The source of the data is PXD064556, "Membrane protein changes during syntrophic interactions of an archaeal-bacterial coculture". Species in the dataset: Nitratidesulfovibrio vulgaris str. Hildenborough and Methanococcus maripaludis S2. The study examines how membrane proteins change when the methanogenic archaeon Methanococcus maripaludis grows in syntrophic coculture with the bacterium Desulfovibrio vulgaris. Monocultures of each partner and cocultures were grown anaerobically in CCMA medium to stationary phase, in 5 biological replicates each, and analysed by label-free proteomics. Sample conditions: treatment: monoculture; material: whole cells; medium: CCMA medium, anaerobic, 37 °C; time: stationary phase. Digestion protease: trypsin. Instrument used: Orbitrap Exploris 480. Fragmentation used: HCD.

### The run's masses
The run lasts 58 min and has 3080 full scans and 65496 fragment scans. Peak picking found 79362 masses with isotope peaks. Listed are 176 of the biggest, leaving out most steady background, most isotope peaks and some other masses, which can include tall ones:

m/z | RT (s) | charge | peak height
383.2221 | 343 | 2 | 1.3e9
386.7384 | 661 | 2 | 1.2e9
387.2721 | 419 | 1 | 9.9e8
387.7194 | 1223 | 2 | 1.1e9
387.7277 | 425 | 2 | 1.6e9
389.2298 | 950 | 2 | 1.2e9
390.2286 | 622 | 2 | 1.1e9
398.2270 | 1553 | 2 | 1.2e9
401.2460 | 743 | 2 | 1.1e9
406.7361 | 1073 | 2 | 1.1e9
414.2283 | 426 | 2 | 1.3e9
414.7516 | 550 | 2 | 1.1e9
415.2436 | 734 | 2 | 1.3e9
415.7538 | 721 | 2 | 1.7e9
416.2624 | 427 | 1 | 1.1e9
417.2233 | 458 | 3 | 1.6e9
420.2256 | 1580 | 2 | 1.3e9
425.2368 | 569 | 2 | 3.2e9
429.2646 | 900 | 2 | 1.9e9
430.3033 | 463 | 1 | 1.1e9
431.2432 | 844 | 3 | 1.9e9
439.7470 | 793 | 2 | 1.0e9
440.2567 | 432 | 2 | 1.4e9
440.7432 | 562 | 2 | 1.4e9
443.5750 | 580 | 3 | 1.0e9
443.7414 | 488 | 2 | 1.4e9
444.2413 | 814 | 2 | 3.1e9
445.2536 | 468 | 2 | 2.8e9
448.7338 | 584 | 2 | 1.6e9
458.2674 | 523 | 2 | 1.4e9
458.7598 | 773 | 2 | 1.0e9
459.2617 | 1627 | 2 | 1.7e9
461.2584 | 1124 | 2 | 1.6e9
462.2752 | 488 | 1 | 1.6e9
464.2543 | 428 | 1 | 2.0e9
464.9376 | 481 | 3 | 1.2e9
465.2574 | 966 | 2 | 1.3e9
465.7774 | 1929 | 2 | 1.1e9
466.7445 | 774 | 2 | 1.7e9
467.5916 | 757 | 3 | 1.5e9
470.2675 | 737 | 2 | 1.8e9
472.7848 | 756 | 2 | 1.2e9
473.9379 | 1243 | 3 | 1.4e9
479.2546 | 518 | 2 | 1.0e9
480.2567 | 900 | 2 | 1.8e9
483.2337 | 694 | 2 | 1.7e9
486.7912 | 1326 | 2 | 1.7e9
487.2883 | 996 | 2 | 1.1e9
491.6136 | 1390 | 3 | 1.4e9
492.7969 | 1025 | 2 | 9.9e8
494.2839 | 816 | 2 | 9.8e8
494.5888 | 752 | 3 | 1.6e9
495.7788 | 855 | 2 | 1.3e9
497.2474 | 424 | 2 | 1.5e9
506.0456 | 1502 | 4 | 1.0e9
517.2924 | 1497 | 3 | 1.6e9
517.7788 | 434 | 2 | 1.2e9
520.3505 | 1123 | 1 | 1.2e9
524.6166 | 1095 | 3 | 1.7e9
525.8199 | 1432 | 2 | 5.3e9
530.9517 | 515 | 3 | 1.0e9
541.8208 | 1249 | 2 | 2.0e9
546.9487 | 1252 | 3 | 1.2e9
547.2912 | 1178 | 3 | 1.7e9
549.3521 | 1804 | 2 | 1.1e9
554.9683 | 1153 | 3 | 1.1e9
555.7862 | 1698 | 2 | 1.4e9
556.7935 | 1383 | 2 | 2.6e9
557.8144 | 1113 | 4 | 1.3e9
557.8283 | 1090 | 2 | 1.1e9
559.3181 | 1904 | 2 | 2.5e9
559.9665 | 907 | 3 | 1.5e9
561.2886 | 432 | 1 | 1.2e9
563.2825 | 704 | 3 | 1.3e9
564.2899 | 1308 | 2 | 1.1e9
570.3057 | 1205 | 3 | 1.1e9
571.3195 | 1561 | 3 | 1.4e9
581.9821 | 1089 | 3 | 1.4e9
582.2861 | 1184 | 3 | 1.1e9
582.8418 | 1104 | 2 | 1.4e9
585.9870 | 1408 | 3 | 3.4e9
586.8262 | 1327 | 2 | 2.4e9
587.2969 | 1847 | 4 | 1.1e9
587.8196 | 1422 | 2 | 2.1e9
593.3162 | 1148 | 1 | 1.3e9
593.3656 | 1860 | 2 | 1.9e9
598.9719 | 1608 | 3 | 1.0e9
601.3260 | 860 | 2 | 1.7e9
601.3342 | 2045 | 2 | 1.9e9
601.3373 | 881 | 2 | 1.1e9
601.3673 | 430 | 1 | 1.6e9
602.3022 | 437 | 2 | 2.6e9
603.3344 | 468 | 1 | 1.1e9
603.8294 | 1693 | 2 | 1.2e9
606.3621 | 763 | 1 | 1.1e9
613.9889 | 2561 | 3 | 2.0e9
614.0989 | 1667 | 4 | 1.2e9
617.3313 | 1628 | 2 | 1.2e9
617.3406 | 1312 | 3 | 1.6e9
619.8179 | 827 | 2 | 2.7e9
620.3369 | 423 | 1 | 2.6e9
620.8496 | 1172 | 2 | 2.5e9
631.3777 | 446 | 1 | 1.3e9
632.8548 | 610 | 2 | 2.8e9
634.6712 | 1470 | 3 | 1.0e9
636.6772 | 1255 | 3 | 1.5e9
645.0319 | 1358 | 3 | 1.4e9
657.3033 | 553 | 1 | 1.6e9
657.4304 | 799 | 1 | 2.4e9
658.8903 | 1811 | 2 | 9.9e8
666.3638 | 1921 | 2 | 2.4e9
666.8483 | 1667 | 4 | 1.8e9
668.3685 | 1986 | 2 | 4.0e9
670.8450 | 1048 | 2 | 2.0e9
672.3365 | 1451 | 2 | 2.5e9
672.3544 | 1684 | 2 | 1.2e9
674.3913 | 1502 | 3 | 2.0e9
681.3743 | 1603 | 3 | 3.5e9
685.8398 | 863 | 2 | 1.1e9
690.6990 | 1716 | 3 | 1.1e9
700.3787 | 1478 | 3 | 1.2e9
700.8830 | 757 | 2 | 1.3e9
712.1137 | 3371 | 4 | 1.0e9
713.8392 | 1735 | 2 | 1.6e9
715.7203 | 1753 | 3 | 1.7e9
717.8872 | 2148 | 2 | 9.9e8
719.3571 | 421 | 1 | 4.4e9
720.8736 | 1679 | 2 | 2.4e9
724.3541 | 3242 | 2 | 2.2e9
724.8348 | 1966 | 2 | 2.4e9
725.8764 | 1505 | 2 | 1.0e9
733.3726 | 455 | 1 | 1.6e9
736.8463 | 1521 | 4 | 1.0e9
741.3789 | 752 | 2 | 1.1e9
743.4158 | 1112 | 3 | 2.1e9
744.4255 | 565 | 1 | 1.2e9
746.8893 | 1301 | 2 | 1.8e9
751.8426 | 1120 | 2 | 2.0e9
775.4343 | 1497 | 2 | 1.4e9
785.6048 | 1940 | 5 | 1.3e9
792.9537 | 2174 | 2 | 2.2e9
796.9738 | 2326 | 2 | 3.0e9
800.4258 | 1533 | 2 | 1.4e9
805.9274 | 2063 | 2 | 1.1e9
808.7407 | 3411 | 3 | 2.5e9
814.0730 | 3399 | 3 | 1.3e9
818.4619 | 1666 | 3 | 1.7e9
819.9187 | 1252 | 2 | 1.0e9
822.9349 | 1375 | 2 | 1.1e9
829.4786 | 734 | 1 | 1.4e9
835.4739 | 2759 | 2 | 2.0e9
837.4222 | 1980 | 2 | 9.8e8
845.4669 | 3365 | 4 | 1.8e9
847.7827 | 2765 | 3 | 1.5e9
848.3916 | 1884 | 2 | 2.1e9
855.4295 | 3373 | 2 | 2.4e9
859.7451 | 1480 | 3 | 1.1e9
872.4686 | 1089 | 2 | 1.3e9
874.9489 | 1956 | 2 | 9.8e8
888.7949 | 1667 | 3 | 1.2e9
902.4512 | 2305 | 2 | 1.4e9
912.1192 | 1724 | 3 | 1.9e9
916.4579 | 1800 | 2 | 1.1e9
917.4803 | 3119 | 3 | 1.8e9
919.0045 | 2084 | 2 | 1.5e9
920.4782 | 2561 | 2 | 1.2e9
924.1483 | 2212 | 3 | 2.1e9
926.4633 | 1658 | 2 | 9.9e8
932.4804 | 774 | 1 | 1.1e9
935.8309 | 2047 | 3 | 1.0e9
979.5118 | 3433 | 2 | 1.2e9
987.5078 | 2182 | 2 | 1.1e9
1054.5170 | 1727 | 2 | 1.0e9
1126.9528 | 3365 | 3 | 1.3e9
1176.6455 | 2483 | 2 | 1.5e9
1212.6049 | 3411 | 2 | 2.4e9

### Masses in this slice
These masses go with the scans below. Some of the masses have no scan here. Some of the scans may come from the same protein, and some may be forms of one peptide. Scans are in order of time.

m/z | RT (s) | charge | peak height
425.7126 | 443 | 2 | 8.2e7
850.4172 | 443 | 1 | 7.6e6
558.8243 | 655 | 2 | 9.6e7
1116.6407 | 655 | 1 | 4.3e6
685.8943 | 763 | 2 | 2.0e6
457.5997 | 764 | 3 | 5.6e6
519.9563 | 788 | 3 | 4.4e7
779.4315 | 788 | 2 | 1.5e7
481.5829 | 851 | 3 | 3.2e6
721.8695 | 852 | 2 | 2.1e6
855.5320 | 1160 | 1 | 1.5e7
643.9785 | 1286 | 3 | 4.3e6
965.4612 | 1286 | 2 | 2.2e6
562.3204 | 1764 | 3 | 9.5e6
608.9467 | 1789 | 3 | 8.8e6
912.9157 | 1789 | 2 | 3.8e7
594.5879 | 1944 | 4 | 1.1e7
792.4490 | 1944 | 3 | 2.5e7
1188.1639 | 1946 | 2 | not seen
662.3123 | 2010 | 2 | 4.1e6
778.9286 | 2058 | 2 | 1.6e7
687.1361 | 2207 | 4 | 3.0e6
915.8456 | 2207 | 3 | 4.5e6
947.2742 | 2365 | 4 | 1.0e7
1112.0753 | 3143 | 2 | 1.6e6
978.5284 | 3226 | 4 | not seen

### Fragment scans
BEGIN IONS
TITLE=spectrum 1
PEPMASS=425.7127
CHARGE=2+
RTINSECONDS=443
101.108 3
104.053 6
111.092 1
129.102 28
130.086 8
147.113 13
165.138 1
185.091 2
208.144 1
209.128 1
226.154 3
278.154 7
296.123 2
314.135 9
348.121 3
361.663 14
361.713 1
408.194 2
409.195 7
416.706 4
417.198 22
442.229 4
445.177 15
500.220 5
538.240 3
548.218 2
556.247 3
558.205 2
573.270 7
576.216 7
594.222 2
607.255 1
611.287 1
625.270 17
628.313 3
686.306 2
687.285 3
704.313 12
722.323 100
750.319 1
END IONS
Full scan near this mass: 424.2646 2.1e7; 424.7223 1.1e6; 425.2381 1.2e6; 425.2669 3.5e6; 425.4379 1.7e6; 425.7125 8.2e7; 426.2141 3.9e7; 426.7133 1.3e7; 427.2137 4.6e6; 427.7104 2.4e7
What each peak is:
147.113 y1 +K
278.154 y2 +M
409.195 y3 +M
538.240 y4 +E
625.270 y5 +S
722.323 y6 +P
361.663 y6^2+
226.154 b2 +KP
442.229 b4 +SE
573.270 b5 +M
704.313 b6 +M
129.102 y1-H2O
130.086 y1-NH3
607.255 y5-H2O
208.144 b2-H2O
209.128 b2-NH3
556.247 b5-NH3
686.306 b6-H2O
687.285 b6-NH3
101.108 a1
416.706 p-H2O^2+
417.198 p-NH3^2+
185.091 internal-PS
296.123 internal-PSE-H2O
314.135 internal-PSE
348.121 internal-SEM
445.177 internal-PSEM
576.216 internal-PSEMM
104.053 immonium M
Proposed peptides:
#1 KPSEMMK (firm, 99%)
Source protein: 2-oxoglutarate oxidoreductase beta subunit (korB, Q6LXN3)

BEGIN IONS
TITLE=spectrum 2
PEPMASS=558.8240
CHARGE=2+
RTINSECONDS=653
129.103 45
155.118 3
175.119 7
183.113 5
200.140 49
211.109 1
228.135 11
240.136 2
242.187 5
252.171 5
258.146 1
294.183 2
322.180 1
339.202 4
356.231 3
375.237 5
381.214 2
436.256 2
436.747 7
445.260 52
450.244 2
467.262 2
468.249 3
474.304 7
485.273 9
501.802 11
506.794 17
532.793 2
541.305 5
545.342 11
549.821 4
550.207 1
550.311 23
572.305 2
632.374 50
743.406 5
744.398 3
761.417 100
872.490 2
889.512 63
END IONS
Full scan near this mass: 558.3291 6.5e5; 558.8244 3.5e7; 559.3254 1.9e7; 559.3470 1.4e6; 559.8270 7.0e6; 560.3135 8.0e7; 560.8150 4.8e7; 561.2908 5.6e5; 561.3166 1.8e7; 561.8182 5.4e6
What each peak is:
175.119 y1 +R
375.237 y3 +TV
474.304 y4 +V
545.342 y5 +A
632.374 y6 +S
761.417 y7 +E
381.214 y7^2+
889.512 y8 +K
445.260 y8^2+
501.802 y9^2+ +L
228.135 b2 +NL
356.231 b3 +K
485.273 b4 +E
572.305 b5 +S
743.406 y7-H2O
872.490 y8-NH3
436.256 y8-H2O^2+
436.747 y8-NH3^2+
211.109 b2-NH3
339.202 b3-NH3
467.262 b4-H2O
468.249 b4-NH3
200.140 a2
549.821 p-H2O^2+
550.311 p-NH3^2+
240.136 internal-KE-H2O
242.187 internal-LK
258.146 internal-KE
Proposed peptides:
#1 NLKESAVTVR (firm, 99%)
Source protein: 2-oxoglutarate oxidoreductase beta subunit (korB, Q6LXN3)

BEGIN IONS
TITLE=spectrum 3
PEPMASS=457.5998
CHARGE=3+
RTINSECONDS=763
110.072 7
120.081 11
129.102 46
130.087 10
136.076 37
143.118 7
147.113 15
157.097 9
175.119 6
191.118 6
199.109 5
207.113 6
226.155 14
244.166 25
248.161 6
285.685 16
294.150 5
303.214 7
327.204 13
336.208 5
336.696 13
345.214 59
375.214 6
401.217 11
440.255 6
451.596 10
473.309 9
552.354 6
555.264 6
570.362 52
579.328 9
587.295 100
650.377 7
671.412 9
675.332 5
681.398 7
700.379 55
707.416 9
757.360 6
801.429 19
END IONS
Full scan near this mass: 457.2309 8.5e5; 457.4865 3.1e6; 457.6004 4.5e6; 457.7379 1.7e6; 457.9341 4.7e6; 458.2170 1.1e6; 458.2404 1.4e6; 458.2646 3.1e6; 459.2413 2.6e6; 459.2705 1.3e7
What each peak is:
147.113 y1 +K
248.161 y2 +T
345.214 y3 +P
473.309 y4 +K
570.362 y5 +P
285.685 y5^2+
671.412 y6 +T
336.208 y6^2+
650.377 y11^2+
375.214 b3 +AFR
587.295 b5 +PD
294.150 b5^2+
700.379 b6 +I
801.429 b7 +T
401.217 b7^2+
129.102 y1-H2O
130.087 y1-NH3
327.204 y3-H2O
552.354 y5-H2O
191.118 a2
451.596 p-H2O^3+
199.109 internal-TP
226.155 internal-PK
120.081 immonium F
Proposed peptides:
#1 AFRPDITPKPTK (firm, 99%)
Source protein: DNA polymerase II small subunit (DP1, Q6M1A8)

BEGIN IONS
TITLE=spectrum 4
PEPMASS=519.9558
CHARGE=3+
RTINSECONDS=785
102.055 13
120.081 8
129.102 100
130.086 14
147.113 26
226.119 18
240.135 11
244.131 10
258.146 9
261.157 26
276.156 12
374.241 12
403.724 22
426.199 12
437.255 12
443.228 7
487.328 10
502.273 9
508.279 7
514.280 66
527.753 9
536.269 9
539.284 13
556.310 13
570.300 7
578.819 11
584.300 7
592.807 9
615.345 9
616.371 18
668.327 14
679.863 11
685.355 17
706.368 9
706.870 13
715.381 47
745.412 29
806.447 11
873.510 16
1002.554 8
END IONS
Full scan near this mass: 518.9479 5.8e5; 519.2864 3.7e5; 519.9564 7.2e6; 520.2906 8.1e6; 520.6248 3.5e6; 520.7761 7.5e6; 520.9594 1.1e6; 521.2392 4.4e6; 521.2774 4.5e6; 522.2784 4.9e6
What each peak is:
147.113 y1 +K
261.157 y2 +N
374.241 y3 +L
487.328 y4 +L
616.371 y5 +E
745.412 y6 +E
873.510 y7 +K
437.255 y7^2+
1002.554 y8 +E
615.345 y10^2+ +NL
679.863 y11^2+ +E
715.381 y12^2+ +A
443.228 b4
556.310 b5 +L
685.355 b6 +E
536.269 b9^2+ +KEE
592.807 b10^2+ +L
706.368 b12^2+ +LN
129.102 y1-H2O
130.086 y1-NH3
244.131 y2-NH3
706.870 y12-NH3^2+
426.199 b4-NH3
539.284 b5-NH3
668.327 b6-NH3
527.753 b9-NH3^2+
584.300 b10-NH3^2+
514.280 p-NH3^3+
240.135 internal-EK-H2O
258.146 internal-EK
102.055 immonium E
Proposed peptides:
#1 KAENLEKEELLNK (firm, 99%)
Source protein: 2-oxoglutarate oxidoreductase beta subunit (korB, Q6LXN3)

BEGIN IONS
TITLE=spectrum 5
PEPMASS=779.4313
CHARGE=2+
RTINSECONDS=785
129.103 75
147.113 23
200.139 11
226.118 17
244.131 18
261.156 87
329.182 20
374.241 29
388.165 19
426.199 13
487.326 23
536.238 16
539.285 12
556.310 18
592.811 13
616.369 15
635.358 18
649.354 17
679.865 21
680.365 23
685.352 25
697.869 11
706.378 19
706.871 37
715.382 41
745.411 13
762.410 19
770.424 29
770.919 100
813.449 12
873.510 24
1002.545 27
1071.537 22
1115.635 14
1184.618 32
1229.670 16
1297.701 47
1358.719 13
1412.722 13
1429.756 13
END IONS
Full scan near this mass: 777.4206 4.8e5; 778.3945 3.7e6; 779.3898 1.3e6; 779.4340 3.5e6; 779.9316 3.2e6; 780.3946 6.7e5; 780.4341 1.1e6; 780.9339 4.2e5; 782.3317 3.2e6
The same neutral mass as scan 4, in a different charge state and at about the same time. Shared peaks include scan 4's y3, y4, y5, y6, y7, y8, y11^2+ and y12^2+.
What each peak is:
147.113 y1 +K
261.156 y2 +N
374.241 y3 +L
487.326 y4 +L
616.369 y5 +E
745.411 y6 +E
873.510 y7 +K
1002.545 y8 +E
1115.635 y9 +L
1229.670 y10 +N
1358.719 y11 +E
679.865 y11^2+
1429.756 y12 +A
715.382 y12^2+
200.139 b2 +KA
329.182 b3 +E
556.310 b5 +NL
685.352 b6 +E
813.449 b7 +K
1071.537 b9 +EE
1184.618 b10 +L
592.811 b10^2+
1297.701 b11 +L
649.354 b11^2+
706.378 b12^2+ +N
129.103 y1-H2O
244.131 y2-NH3
1412.722 y12-NH3
706.871 y12-NH3^2+
426.199 b4-NH3
539.285 b5-NH3
697.869 b12-NH3^2+
770.424 p-H2O^2+
770.919 p-NH3^2+
680.365 y11^2+ M+1
Proposed peptides:
#1 KAENLEKEELLNK (firm, 99%)
Source protein: 2-oxoglutarate oxidoreductase beta subunit (korB, Q6LXN3)

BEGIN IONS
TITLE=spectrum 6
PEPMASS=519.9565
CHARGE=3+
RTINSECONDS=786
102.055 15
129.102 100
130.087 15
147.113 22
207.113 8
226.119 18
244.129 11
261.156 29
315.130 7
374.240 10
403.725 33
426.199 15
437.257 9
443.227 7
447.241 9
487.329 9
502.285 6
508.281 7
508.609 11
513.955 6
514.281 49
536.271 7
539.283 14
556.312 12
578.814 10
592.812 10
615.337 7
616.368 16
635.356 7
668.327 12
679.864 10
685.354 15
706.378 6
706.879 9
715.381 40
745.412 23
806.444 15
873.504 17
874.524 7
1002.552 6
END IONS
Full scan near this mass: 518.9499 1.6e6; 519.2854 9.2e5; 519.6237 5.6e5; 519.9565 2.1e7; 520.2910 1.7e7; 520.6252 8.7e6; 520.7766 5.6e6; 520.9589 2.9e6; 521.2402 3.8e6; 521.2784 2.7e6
Same neutral mass as scan 5, in a different charge state and at about the same time. Shared peaks include that scan's y3, y4, y5, y6, y7, y8, y11^2+ and y12^2+.
What each peak is:
147.113 y1 +K
261.156 y2 +N
374.240 y3 +L
487.329 y4 +L
616.368 y5 +E
745.412 y6 +E
873.504 y7 +K
437.257 y7^2+
1002.552 y8 +E
615.337 y10^2+ +NL
679.864 y11^2+ +E
715.381 y12^2+ +A
443.227 b4
556.312 b5 +L
685.354 b6 +E
536.271 b9^2+ +KEE
592.812 b10^2+ +L
706.378 b12^2+ +LN
129.102 y1-H2O
130.087 y1-NH3
244.129 y2-NH3
426.199 b4-NH3
539.283 b5-NH3
668.327 b6-NH3
513.955 p-H2O^3+
514.281 p-NH3^3+
315.130 internal-AEN
102.055 immonium E
706.879 b12^2+ M+1
Proposed peptides:
#1 KAENLEKEELLNK (firm, 99%)
Source protein: 2-oxoglutarate oxidoreductase beta subunit (korB, Q6LXN3)

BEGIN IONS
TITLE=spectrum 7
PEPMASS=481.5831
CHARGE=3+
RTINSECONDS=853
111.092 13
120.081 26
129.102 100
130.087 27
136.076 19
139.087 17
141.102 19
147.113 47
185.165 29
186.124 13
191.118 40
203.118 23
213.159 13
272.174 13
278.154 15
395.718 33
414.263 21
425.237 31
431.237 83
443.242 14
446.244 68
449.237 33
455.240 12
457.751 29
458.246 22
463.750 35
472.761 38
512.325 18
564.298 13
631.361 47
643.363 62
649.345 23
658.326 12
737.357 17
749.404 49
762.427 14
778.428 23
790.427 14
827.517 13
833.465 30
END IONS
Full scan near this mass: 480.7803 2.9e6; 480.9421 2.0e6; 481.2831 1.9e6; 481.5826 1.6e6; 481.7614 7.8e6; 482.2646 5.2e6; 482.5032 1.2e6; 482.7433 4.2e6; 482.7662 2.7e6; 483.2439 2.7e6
What each peak is:
147.113 y1 +K
658.326 y5
564.298 y9^2+
129.102 y1-H2O
130.087 y1-NH3
136.076 immonium Y
Proposed peptides:
#1 ESVNNKINYYAK (good, 90%)
Source protein: DNA polymerase II small subunit (DP1, Q6M1A8)

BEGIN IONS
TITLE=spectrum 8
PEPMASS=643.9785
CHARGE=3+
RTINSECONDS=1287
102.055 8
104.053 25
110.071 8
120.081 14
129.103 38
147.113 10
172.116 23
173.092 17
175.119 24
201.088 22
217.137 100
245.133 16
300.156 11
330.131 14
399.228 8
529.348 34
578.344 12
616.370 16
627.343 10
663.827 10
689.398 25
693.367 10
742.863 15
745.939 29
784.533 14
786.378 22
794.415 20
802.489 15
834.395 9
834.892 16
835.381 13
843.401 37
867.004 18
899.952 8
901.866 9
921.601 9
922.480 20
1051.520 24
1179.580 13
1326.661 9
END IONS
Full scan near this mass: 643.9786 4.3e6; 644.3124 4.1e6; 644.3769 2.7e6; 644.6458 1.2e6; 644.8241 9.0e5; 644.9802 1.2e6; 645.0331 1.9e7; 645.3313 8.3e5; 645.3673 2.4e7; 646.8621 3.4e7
What each peak is:
175.119 y1 +R
578.344 y4 +FQK
693.367 y5 +D
794.415 y6 +T
922.480 y7 +Q
1051.520 y8 +E
1179.580 y9 +Q
1326.661 y10 +F
663.827 y10^2+
742.863 y12^2+ +GT
786.378 y13^2+ +S
843.401 y14^2+ +N
899.952 y15^2+ +I
245.133 b2 +MI
834.395 y14-H2O^2+
834.892 y14-NH3^2+
217.137 a2
102.055 immonium E
104.053 immonium M
120.081 immonium F
Proposed peptides:
#1 MINSGTFQEQTDFQKR (firm, 99%)
Source protein: DNA polymerase II small subunit (DP1, Q6M1A8)

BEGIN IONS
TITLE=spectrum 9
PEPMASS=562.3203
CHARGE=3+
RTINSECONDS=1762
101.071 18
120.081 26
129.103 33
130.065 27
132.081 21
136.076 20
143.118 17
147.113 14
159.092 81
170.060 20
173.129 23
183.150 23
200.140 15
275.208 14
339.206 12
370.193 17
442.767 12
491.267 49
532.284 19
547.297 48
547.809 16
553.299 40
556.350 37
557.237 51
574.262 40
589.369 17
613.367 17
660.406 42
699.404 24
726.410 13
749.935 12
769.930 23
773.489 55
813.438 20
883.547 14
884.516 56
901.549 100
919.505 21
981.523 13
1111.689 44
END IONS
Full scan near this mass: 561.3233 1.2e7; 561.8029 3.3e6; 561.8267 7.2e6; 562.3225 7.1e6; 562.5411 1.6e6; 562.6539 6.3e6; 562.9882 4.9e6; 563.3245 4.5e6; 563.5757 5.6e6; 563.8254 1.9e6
What each peak is:
147.113 y1 +K
275.208 y2 +K
589.369 y5 +NSI
660.406 y6 +A
773.489 y7 +L
901.549 y8 +Q
1111.689 y10 +PI
556.350 y10^2+
613.367 y11^2+ +N
699.404 y13^2+ +TA
749.935 y14^2+ +T
574.262 b5
769.930 b14^2+
129.103 y1-H2O
883.547 y8-H2O
884.516 y8-NH3
442.767 y8-NH3^2+
557.237 b5-NH3
339.206 internal-PIQ
101.071 immonium Q
159.092 immonium W
Proposed peptides:
#1 WTTANPIQLANSIKK (firm, 99%)
Source protein: 2-oxoglutarate oxidoreductase beta subunit (korB, Q6LXN3)

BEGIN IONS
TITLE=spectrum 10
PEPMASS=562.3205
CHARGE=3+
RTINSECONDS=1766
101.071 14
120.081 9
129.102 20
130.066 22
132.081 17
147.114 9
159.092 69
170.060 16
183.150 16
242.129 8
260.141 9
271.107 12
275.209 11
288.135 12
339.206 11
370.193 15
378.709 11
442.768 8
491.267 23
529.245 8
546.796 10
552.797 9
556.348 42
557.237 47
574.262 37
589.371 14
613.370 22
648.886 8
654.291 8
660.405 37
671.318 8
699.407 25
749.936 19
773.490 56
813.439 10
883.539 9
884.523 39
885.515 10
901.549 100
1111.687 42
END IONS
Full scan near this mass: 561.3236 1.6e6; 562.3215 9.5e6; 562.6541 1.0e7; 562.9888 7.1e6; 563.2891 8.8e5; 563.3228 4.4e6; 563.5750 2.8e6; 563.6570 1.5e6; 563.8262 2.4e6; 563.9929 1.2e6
The same precursor as scan 9 and at about the same time. Recurring here: that scan's y6, y7, y8, y10, y10^2+, y11^2+, y13^2+ and y14^2+.
What each peak is:
147.114 y1 +K
275.209 y2 +K
589.371 y5 +NSI
660.405 y6 +A
773.490 y7 +L
901.549 y8 +Q
1111.687 y10 +PI
556.348 y10^2+
613.370 y11^2+ +N
648.886 y12^2+ +A
699.407 y13^2+ +T
749.936 y14^2+ +T
288.135 b2 +WT
574.262 b5 +TAN
671.318 b6 +P
129.102 y1-H2O
883.539 y8-H2O
884.523 y8-NH3
442.768 y8-NH3^2+
557.237 b5-NH3
654.291 b6-NH3
260.141 a2
339.206 internal-PIQ
101.071 immonium Q
159.092 immonium W
Proposed peptides:
#1 WTTANPIQLANSIKK (firm, 99%)
Source protein: 2-oxoglutarate oxidoreductase beta subunit (korB, Q6LXN3)

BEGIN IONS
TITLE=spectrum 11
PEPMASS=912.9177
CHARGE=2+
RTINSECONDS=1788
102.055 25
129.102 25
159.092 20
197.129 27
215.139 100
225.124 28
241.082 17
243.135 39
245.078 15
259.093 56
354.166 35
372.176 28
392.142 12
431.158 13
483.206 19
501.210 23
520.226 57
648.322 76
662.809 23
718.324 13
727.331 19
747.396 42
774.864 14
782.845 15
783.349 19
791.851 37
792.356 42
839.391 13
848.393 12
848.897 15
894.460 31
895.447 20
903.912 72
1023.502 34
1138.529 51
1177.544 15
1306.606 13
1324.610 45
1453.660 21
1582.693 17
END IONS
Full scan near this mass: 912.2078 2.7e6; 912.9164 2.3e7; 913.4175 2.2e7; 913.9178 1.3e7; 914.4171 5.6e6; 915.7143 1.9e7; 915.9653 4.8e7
What each peak is:
520.226 y4
648.322 y5 +K
747.396 y6 +V
894.460 y7 +F
1023.502 y8 +E
1138.529 y9 +D
1324.610 y10 +W
662.809 y10^2+
1453.660 y11 +E
727.331 y11^2+
1582.693 y12 +E
791.851 y12^2+
848.393 y13^2+ +I
243.135 b2 +EI
372.176 b3 +E
774.864 b12^2+
839.391 b13^2+ +E
259.093 y2-H2O
1306.606 y10-H2O
718.324 y11-H2O^2+
782.845 y12-H2O^2+
225.124 b2-H2O
354.166 b3-H2O
483.206 b4-H2O
102.055 a1
215.139 a2
903.912 p-H2O^2+
245.078 internal-DE
431.158 internal-EWD
159.092 immonium W
783.349 y12-H2O^2+ M+1
792.356 y12^2+ M+1
848.897 y13^2+ M+1
Proposed peptides:
#1 EIEEWDEFVKKDEE (firm, 99%)
Source protein: Transporter (MMP0419, Q6M052)

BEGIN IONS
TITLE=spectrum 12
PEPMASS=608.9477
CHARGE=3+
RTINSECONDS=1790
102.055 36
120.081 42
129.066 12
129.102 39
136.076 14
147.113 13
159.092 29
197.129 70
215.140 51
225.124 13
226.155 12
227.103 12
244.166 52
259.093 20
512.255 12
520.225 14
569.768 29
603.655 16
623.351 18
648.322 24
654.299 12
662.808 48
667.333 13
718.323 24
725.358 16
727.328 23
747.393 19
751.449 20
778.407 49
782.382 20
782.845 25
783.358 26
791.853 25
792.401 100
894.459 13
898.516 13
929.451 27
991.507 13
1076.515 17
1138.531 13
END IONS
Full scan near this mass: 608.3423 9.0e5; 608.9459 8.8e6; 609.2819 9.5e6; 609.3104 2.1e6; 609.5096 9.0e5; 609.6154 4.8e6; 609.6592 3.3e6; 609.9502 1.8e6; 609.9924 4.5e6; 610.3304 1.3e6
The same neutral mass as scan 11, in a different charge state and at about the same time. Shared peaks include that scan's y4, y5, y6, y7, y9, y10^2+, y11^2+ and y12^2+.
What each peak is:
520.225 y4
648.322 y5 +K
747.393 y6 +V
894.459 y7 +F
512.255 y8^2+ +E
1138.531 y9 +D
569.768 y9^2+
662.808 y10^2+ +W
727.328 y11^2+ +E
791.853 y12^2+ +E
259.093 y2-H2O
654.299 y10-NH3^2+
718.323 y11-H2O^2+
782.845 y12-H2O^2+
225.124 b2-H2O
102.055 a1
215.140 a2
120.081 immonium F
159.092 immonium W
Proposed peptides:
#1 EIEEWDEFVKKDEE (firm, 99%)
Source protein: Transporter (MMP0419, Q6M052)

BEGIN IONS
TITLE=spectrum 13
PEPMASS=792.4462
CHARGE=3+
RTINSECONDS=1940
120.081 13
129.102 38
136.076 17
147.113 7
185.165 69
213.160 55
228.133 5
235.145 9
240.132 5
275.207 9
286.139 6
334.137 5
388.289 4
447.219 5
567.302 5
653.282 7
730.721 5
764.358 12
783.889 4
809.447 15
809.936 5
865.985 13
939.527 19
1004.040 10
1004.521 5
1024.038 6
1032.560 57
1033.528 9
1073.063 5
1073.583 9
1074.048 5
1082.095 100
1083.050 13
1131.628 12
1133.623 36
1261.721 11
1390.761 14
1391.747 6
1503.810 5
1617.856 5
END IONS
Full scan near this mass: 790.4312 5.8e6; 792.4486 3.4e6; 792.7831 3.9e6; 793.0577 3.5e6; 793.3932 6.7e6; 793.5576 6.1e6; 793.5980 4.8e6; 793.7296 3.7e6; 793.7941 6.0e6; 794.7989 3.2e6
What each peak is:
147.113 y1 +K
275.207 y2 +K
388.289 y3 +L
1133.623 y9
1261.721 y10 +K
1390.761 y11 +E
809.447 y13^2+ +NI
939.527 y15^2+ +FL
1004.040 y16^2+ +E
1032.560 y17^2+ +G
1082.095 y18^2+ +V
1131.628 y19^2+ +V
213.160 b2 +IV
865.985 b15^2+
129.102 y1-H2O
1024.038 y17-NH3^2+
1073.583 y18-NH3^2+
185.165 a2
228.133 internal-LN
286.139 internal-VGE
120.081 immonium F
136.076 immonium Y
Proposed peptides:
#1 IVVGEFLNIEKPEYVEQLKK (firm, 99%)
Source protein: 2-oxoglutarate oxidoreductase beta subunit (korB, Q6LXN3)

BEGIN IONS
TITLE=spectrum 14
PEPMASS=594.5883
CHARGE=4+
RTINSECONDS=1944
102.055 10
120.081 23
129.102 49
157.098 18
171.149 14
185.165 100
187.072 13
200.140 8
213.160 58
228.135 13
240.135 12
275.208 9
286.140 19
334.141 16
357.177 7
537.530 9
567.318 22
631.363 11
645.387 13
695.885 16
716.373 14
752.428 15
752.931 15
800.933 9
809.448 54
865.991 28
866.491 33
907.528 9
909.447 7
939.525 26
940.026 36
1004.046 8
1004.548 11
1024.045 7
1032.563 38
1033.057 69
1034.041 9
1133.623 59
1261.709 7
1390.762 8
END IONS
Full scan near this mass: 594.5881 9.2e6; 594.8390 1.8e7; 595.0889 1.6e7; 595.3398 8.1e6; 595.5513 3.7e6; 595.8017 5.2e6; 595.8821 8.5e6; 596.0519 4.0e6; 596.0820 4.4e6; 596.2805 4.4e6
The same neutral mass as scan 13, at another charge and at about the same time. Shared peaks include that scan's y2, y9, y10, y11, y13^2+, y15^2+, y16^2+ and y17^2+.
What each peak is:
275.208 y2 +KK
907.528 y7
1133.623 y9 +PE
567.318 y9^2+
1261.709 y10 +K
631.363 y10^2+
1390.762 y11 +E
695.885 y11^2+
752.428 y12^2+ +I
809.448 y13^2+ +N
865.991 y14^2+ +L
939.525 y15^2+ +F
1004.046 y16^2+ +E
1032.563 y17^2+ +G
213.160 b2 +IV
129.102 y1-H2O
800.933 y13-NH3^2+
1024.045 y17-NH3^2+
185.165 a2
157.098 internal-VG
187.072 internal-GE
200.140 internal-LN-CO
228.135 internal-LN
286.140 internal-VGE
334.141 internal-GEF
357.177 internal-NIE
102.055 immonium E
120.081 immonium F
752.931 y12^2+ M+1
866.491 y14^2+ M+1
940.026 y15^2+ M+1
1004.548 y16^2+ M+1
1033.057 y17^2+ M+1
Proposed peptides:
#1 IVVGEFLNIEKPEYVEQLKK (firm, 99%)
Source protein: 2-oxoglutarate oxidoreductase beta subunit (korB, Q6LXN3)

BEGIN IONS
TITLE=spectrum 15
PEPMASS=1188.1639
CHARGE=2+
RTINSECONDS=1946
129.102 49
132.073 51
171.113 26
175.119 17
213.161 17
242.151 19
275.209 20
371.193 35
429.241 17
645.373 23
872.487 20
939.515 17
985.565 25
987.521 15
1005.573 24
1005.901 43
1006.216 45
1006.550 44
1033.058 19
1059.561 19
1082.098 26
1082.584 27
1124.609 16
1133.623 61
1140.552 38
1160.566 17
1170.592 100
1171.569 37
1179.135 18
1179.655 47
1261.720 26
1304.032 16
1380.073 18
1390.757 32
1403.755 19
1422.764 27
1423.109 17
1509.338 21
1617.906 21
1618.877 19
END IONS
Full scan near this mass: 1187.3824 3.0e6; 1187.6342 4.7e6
The same neutral mass as scan 13, in a different charge state and at about the same time. Recurring here: that scan's b2, y2, y9, y10, y11, y15^2+ and y18^2+.
What each peak is:
275.209 y2 +KK
1133.623 y9
1261.720 y10 +K
1390.757 y11 +E
1617.906 y13 +NI
939.515 y15^2+ +FL
1082.098 y18^2+ +VGE
213.161 b2 +IV
645.373 b6
872.487 b8 +LN
985.565 b9 +I
129.102 y1-H2O
1179.655 p-NH3^2+
371.193 internal-EQL
Proposed peptides:
#1 IVVGEFLNIEKPEYVEQLKK (good, 90%)
Source protein: 2-oxoglutarate oxidoreductase beta subunit (korB, Q6LXN3)

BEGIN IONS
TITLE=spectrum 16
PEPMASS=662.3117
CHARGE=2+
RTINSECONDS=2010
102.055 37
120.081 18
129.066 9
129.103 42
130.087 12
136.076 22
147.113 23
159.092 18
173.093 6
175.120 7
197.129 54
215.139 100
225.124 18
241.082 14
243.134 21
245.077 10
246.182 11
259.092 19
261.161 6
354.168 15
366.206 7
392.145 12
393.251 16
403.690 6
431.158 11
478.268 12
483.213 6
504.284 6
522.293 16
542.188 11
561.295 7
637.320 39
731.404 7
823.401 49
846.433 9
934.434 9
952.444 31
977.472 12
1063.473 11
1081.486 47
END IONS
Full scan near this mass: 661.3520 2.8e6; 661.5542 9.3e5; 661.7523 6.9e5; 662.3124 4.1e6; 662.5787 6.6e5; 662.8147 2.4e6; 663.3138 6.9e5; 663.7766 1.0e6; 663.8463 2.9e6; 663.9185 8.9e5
Compared with scan 11, the neutral mass is about 501.21 Da lighter. The peaks in common include scan 11's b2. Shifted by that mass: scan 11's y5 to 147.113 (y1 here), y6 to 246.182 (y2 here), y7 to 393.251 (y3 here), y8 to 522.293 (y4 here), y9 to 637.320 (y5 here).
What each peak is:
147.113 y1 +K
246.182 y2 +V
393.251 y3 +F
522.293 y4 +E
637.320 y5 +D
823.401 y6 +W
952.444 y7 +E
1081.486 y8 +E
243.134 b2 +EI
129.103 y1-H2O
130.087 y1-NH3
504.284 y4-H2O
403.690 y6-NH3^2+
934.434 y7-H2O
1063.473 y8-H2O
225.124 b2-H2O
354.168 b3-H2O
483.213 b4-H2O
102.055 a1
215.139 a2
241.082 internal-EE-H2O
245.077 internal-DE
259.092 internal-EE
392.145 internal-DEF
431.158 internal-EWD
120.081 immonium F
159.092 immonium W
Proposed peptides:
#1 EIEEWDEFVK (firm, 99%)
Source protein: Transporter (MMP0419, Q6M052)

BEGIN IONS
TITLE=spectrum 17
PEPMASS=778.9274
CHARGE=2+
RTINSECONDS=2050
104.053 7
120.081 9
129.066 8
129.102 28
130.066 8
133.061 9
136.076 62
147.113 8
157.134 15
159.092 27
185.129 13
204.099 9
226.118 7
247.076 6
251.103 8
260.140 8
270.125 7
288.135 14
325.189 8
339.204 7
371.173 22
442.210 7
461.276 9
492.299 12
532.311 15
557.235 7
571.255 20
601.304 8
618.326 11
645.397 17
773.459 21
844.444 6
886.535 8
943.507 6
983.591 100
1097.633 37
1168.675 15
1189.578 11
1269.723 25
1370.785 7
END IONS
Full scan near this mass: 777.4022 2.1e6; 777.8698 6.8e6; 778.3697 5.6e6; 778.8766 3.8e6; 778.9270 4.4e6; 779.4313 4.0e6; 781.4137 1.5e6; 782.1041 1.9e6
Compared with scan 9, this peptide measures about 128.10 Da lighter. The peaks in common include scan 9's y1. Shifted by that mass: scan 9's y5 to 461.276 (y4 here), y6 to 532.311 (y5 here), y7 to 645.397 (y6 here), y8 to 773.459 (y7 here), y10 to 983.591 (y9 here).
What each peak is:
147.113 y1 +K
461.276 y4 +NSI
532.311 y5 +A
645.397 y6 +L
773.459 y7 +Q
886.535 y8 +I
983.591 y9 +P
492.299 y9^2+
1097.633 y10 +N
1168.675 y11 +A
1269.723 y12 +T
1370.785 y13 +T
288.135 b2 +WT
129.102 y1-H2O
270.125 b2-H2O
371.173 b3-H2O
442.210 b4-H2O
557.235 b5-NH3
260.140 a2
157.134 internal-LA-CO
185.129 internal-LA
325.189 internal-NPI
339.204 internal-PIQ
159.092 immonium W
Proposed peptides:
#1 WTTANPIQLANSIK (firm, 99%)
Source protein: 2-oxoglutarate oxidoreductase beta subunit (korB, Q6LXN3)

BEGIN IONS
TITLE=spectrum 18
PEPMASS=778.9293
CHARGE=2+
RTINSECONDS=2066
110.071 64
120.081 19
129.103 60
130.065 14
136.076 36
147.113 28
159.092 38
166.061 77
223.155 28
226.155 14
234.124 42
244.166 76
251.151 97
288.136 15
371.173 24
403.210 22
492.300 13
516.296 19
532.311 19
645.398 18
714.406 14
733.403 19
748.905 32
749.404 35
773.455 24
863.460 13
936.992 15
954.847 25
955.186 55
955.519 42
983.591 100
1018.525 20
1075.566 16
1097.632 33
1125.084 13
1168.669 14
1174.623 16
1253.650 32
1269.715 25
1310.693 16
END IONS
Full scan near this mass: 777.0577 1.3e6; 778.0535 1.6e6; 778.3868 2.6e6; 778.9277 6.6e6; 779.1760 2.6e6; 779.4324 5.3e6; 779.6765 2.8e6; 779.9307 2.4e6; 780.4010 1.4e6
The same precursor as scan 17 and at about the same time. The peaks in common include that scan's y5, y6, y7, y9, y9^2+, y10, y11 and y12.
What each peak is:
147.113 y1 +K
532.311 y5
645.398 y6 +L
773.455 y7 +Q
983.591 y9 +PI
492.300 y9^2+
1097.632 y10 +N
1168.669 y11 +A
1269.715 y12 +T
288.136 b2 +WT
129.103 y1-H2O
371.173 b3-H2O
159.092 immonium W
Proposed peptides:
#1 WTTANPIQLANSIK (firm, 99%)
Source protein: 2-oxoglutarate oxidoreductase beta subunit (korB, Q6LXN3)

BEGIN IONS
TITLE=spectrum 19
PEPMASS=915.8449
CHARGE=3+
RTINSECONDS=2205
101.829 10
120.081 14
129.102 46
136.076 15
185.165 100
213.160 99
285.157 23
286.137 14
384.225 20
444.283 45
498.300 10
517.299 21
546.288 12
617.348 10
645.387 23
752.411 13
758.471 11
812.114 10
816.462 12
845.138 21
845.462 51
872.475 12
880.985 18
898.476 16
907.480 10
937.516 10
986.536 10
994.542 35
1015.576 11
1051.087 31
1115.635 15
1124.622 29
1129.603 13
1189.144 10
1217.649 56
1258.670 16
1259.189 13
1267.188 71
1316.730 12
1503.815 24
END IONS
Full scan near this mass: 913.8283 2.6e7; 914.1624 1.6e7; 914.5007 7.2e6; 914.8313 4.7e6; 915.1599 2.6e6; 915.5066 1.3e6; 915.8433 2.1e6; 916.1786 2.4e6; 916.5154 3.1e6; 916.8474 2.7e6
Against scan 14, this peptide measures about 370.19 Da heavier. The peaks in common include that scan's b2. Shifted by that mass, divided by the ion's charge: scan 14's y2 to 645.387 (y5 here), y9 to 1503.815 (y12 here), y9^2+ to 752.411 (y12^2+ here), y10^2+ to 816.462 (y13^2+ here), y11^2+ to 880.985 (y14^2+ here).
What each peak is:
517.299 y4
645.387 y5 +K
758.471 y6 +L
1015.576 y8 +EQ
1503.815 y12
752.411 y12^2+
816.462 y13^2+ +K
880.985 y14^2+ +E
937.516 y15^2+ +I
1051.087 y17^2+ +LN
1124.622 y18^2+ +F
1189.144 y19^2+ +E
1217.649 y20^2+ +G
1267.188 y21^2+ +V
1316.730 y22^2+ +V
213.160 b2 +IV
498.300 b5 +VGE
872.475 b8 +FLN
994.542 b17^2+
1115.635 y18-H2O^2+
1258.670 y21-NH3^2+
185.165 a2
120.081 immonium F
136.076 immonium Y
Proposed peptides:
#1 IVVGEFLNIEKPEYVEQLKKLQE (firm, 99%)
Source protein: 2-oxoglutarate oxidoreductase beta subunit (korB, Q6LXN3)

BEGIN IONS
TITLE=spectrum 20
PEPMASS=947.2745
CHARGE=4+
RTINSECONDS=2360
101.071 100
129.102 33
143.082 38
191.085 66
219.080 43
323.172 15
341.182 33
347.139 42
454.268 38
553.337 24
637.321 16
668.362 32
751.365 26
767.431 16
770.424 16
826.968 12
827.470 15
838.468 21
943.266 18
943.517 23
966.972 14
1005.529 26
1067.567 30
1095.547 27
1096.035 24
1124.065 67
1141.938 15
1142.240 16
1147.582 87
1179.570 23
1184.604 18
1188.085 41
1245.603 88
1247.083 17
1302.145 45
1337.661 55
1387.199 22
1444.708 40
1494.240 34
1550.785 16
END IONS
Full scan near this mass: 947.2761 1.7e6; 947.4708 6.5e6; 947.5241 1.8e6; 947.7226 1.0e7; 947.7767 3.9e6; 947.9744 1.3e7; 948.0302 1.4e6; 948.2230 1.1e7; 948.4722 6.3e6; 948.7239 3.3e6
What each peak is:
1005.529 y8
1067.567 y18^2+
770.424 b13^2+
826.968 b14^2+ +I
129.102 y1-H2O
101.071 immonium Q
827.470 b14^2+ M+1
Proposed peptides:
#1 KAENLEKEELLNKIVVGEFLNIEKPEYVEQLK (tentative, 60%)
#2 none of these (tentative, 40%)
Source protein: 2-oxoglutarate oxidoreductase beta subunit (korB, Q6LXN3), if the peptide is right
Probable co-eluting peptide: SMQPGSVIVDVAIDQGGSIETIDRITTHDNPTYEK (4+), giving b2 219.080, b3 347.139, y5 637.321, y6 751.365, b12 1184.604

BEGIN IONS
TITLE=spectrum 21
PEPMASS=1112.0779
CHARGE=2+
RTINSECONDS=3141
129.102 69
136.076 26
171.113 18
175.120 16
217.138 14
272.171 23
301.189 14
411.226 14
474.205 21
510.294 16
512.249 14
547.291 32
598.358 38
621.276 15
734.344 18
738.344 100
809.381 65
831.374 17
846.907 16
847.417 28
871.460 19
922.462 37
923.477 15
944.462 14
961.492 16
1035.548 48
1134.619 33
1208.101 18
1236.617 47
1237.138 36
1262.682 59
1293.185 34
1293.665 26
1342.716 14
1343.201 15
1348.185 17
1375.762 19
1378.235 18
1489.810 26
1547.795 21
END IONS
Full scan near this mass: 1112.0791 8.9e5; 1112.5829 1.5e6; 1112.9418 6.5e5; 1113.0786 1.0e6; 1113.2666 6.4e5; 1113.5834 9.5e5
What each peak is:
175.120 y1 +R
512.249 y4 +SYS
738.344 y6 +PE
809.381 y7 +A
922.462 y8 +L
1035.548 y9 +L
1134.619 y10 +V
1262.682 y11 +Q
1375.762 y12 +I
1489.810 y13 +N
474.205 b4
621.276 b5 +F
734.344 b6 +L
961.492 b8 +NI
831.374 b7-NH3
944.462 b8-NH3
217.138 a2
411.226 internal-LAPE
136.076 immonium Y
Proposed peptides:
#1 MINDFLNIQVLLAPESYSR (firm, 99%)
Source protein: DNA polymerase II small subunit (DP1, Q6M1A8)

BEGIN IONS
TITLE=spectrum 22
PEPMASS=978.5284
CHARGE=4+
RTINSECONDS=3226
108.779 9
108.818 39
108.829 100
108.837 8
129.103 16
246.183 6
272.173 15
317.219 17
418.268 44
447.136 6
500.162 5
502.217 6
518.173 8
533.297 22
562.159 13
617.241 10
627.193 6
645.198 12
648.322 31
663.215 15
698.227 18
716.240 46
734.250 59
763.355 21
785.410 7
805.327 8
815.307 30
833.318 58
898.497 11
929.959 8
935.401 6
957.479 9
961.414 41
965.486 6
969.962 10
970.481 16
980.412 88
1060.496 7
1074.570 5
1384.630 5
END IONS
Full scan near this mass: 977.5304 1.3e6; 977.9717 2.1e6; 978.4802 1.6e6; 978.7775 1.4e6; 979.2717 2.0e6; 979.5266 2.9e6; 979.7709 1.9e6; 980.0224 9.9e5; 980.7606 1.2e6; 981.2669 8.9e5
What each peak is: none made
Proposed peptides: no confident match

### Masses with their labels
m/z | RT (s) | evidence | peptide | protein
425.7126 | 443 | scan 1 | KPSEMMK | korB
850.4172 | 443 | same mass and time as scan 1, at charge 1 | KPSEMMK | korB
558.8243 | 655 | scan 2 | NLKESAVTVR | korB
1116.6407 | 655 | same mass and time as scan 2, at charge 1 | NLKESAVTVR | korB
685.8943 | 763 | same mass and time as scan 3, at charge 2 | AFRPDITPKPTK | DP1
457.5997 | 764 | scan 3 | AFRPDITPKPTK | DP1
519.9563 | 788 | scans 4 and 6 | KAENLEKEELLNK | korB
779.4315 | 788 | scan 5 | KAENLEKEELLNK | korB
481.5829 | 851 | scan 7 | ESVNNKINYYAK | DP1
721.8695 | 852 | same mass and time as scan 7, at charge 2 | ESVNNKINYYAK | DP1
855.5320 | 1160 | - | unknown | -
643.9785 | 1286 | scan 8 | MINSGTFQEQTDFQKR | DP1
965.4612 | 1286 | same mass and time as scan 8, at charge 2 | MINSGTFQEQTDFQKR | DP1
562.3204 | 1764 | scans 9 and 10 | WTTANPIQLANSIKK | korB
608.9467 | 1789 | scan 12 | EIEEWDEFVKKDEE | Transporter (Q6M052)
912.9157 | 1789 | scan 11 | EIEEWDEFVKKDEE | Transporter (Q6M052)
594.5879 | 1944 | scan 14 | IVVGEFLNIEKPEYVEQLKK | korB
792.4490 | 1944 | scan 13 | IVVGEFLNIEKPEYVEQLKK | korB
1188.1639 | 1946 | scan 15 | IVVGEFLNIEKPEYVEQLKK | korB
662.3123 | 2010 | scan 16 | EIEEWDEFVK | Transporter (Q6M052)
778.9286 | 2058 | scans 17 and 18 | WTTANPIQLANSIK | korB
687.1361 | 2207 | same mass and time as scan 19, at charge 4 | IVVGEFLNIEKPEYVEQLKKLQE | korB
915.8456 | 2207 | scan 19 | IVVGEFLNIEKPEYVEQLKKLQE | korB
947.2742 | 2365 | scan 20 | KAENLEKEELLNKIVVGEFLNIEKPEYVEQLK (uncertain) | korB, if the peptide is right
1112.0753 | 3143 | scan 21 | MINDFLNIQVLLAPESYSR | DP1
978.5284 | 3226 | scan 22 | unknown | -

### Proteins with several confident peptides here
- Scans 1, 2, 4, 5, 6, 9, 10, 13, 14, 15, 17, 18 and 19: 7 peptides of 2-oxoglutarate oxidoreductase beta subunit (korB, Q6LXN3). These scans cover residues 171-185 and 213-265 of its 265 residues. Scan 20 may belong here too.
- Scans 3, 7, 8 and 21: 4 peptides of DNA polymerase II small subunit (DP1, Q6M1A8). These scans cover residues 1-19, 154-165, 300-311 and 537-552 of its 585 residues.
- Scans 11, 12 and 16: 2 peptides of Transporter (MMP0419, Q6M052). These scans cover residues 490-503 of its 503 residues.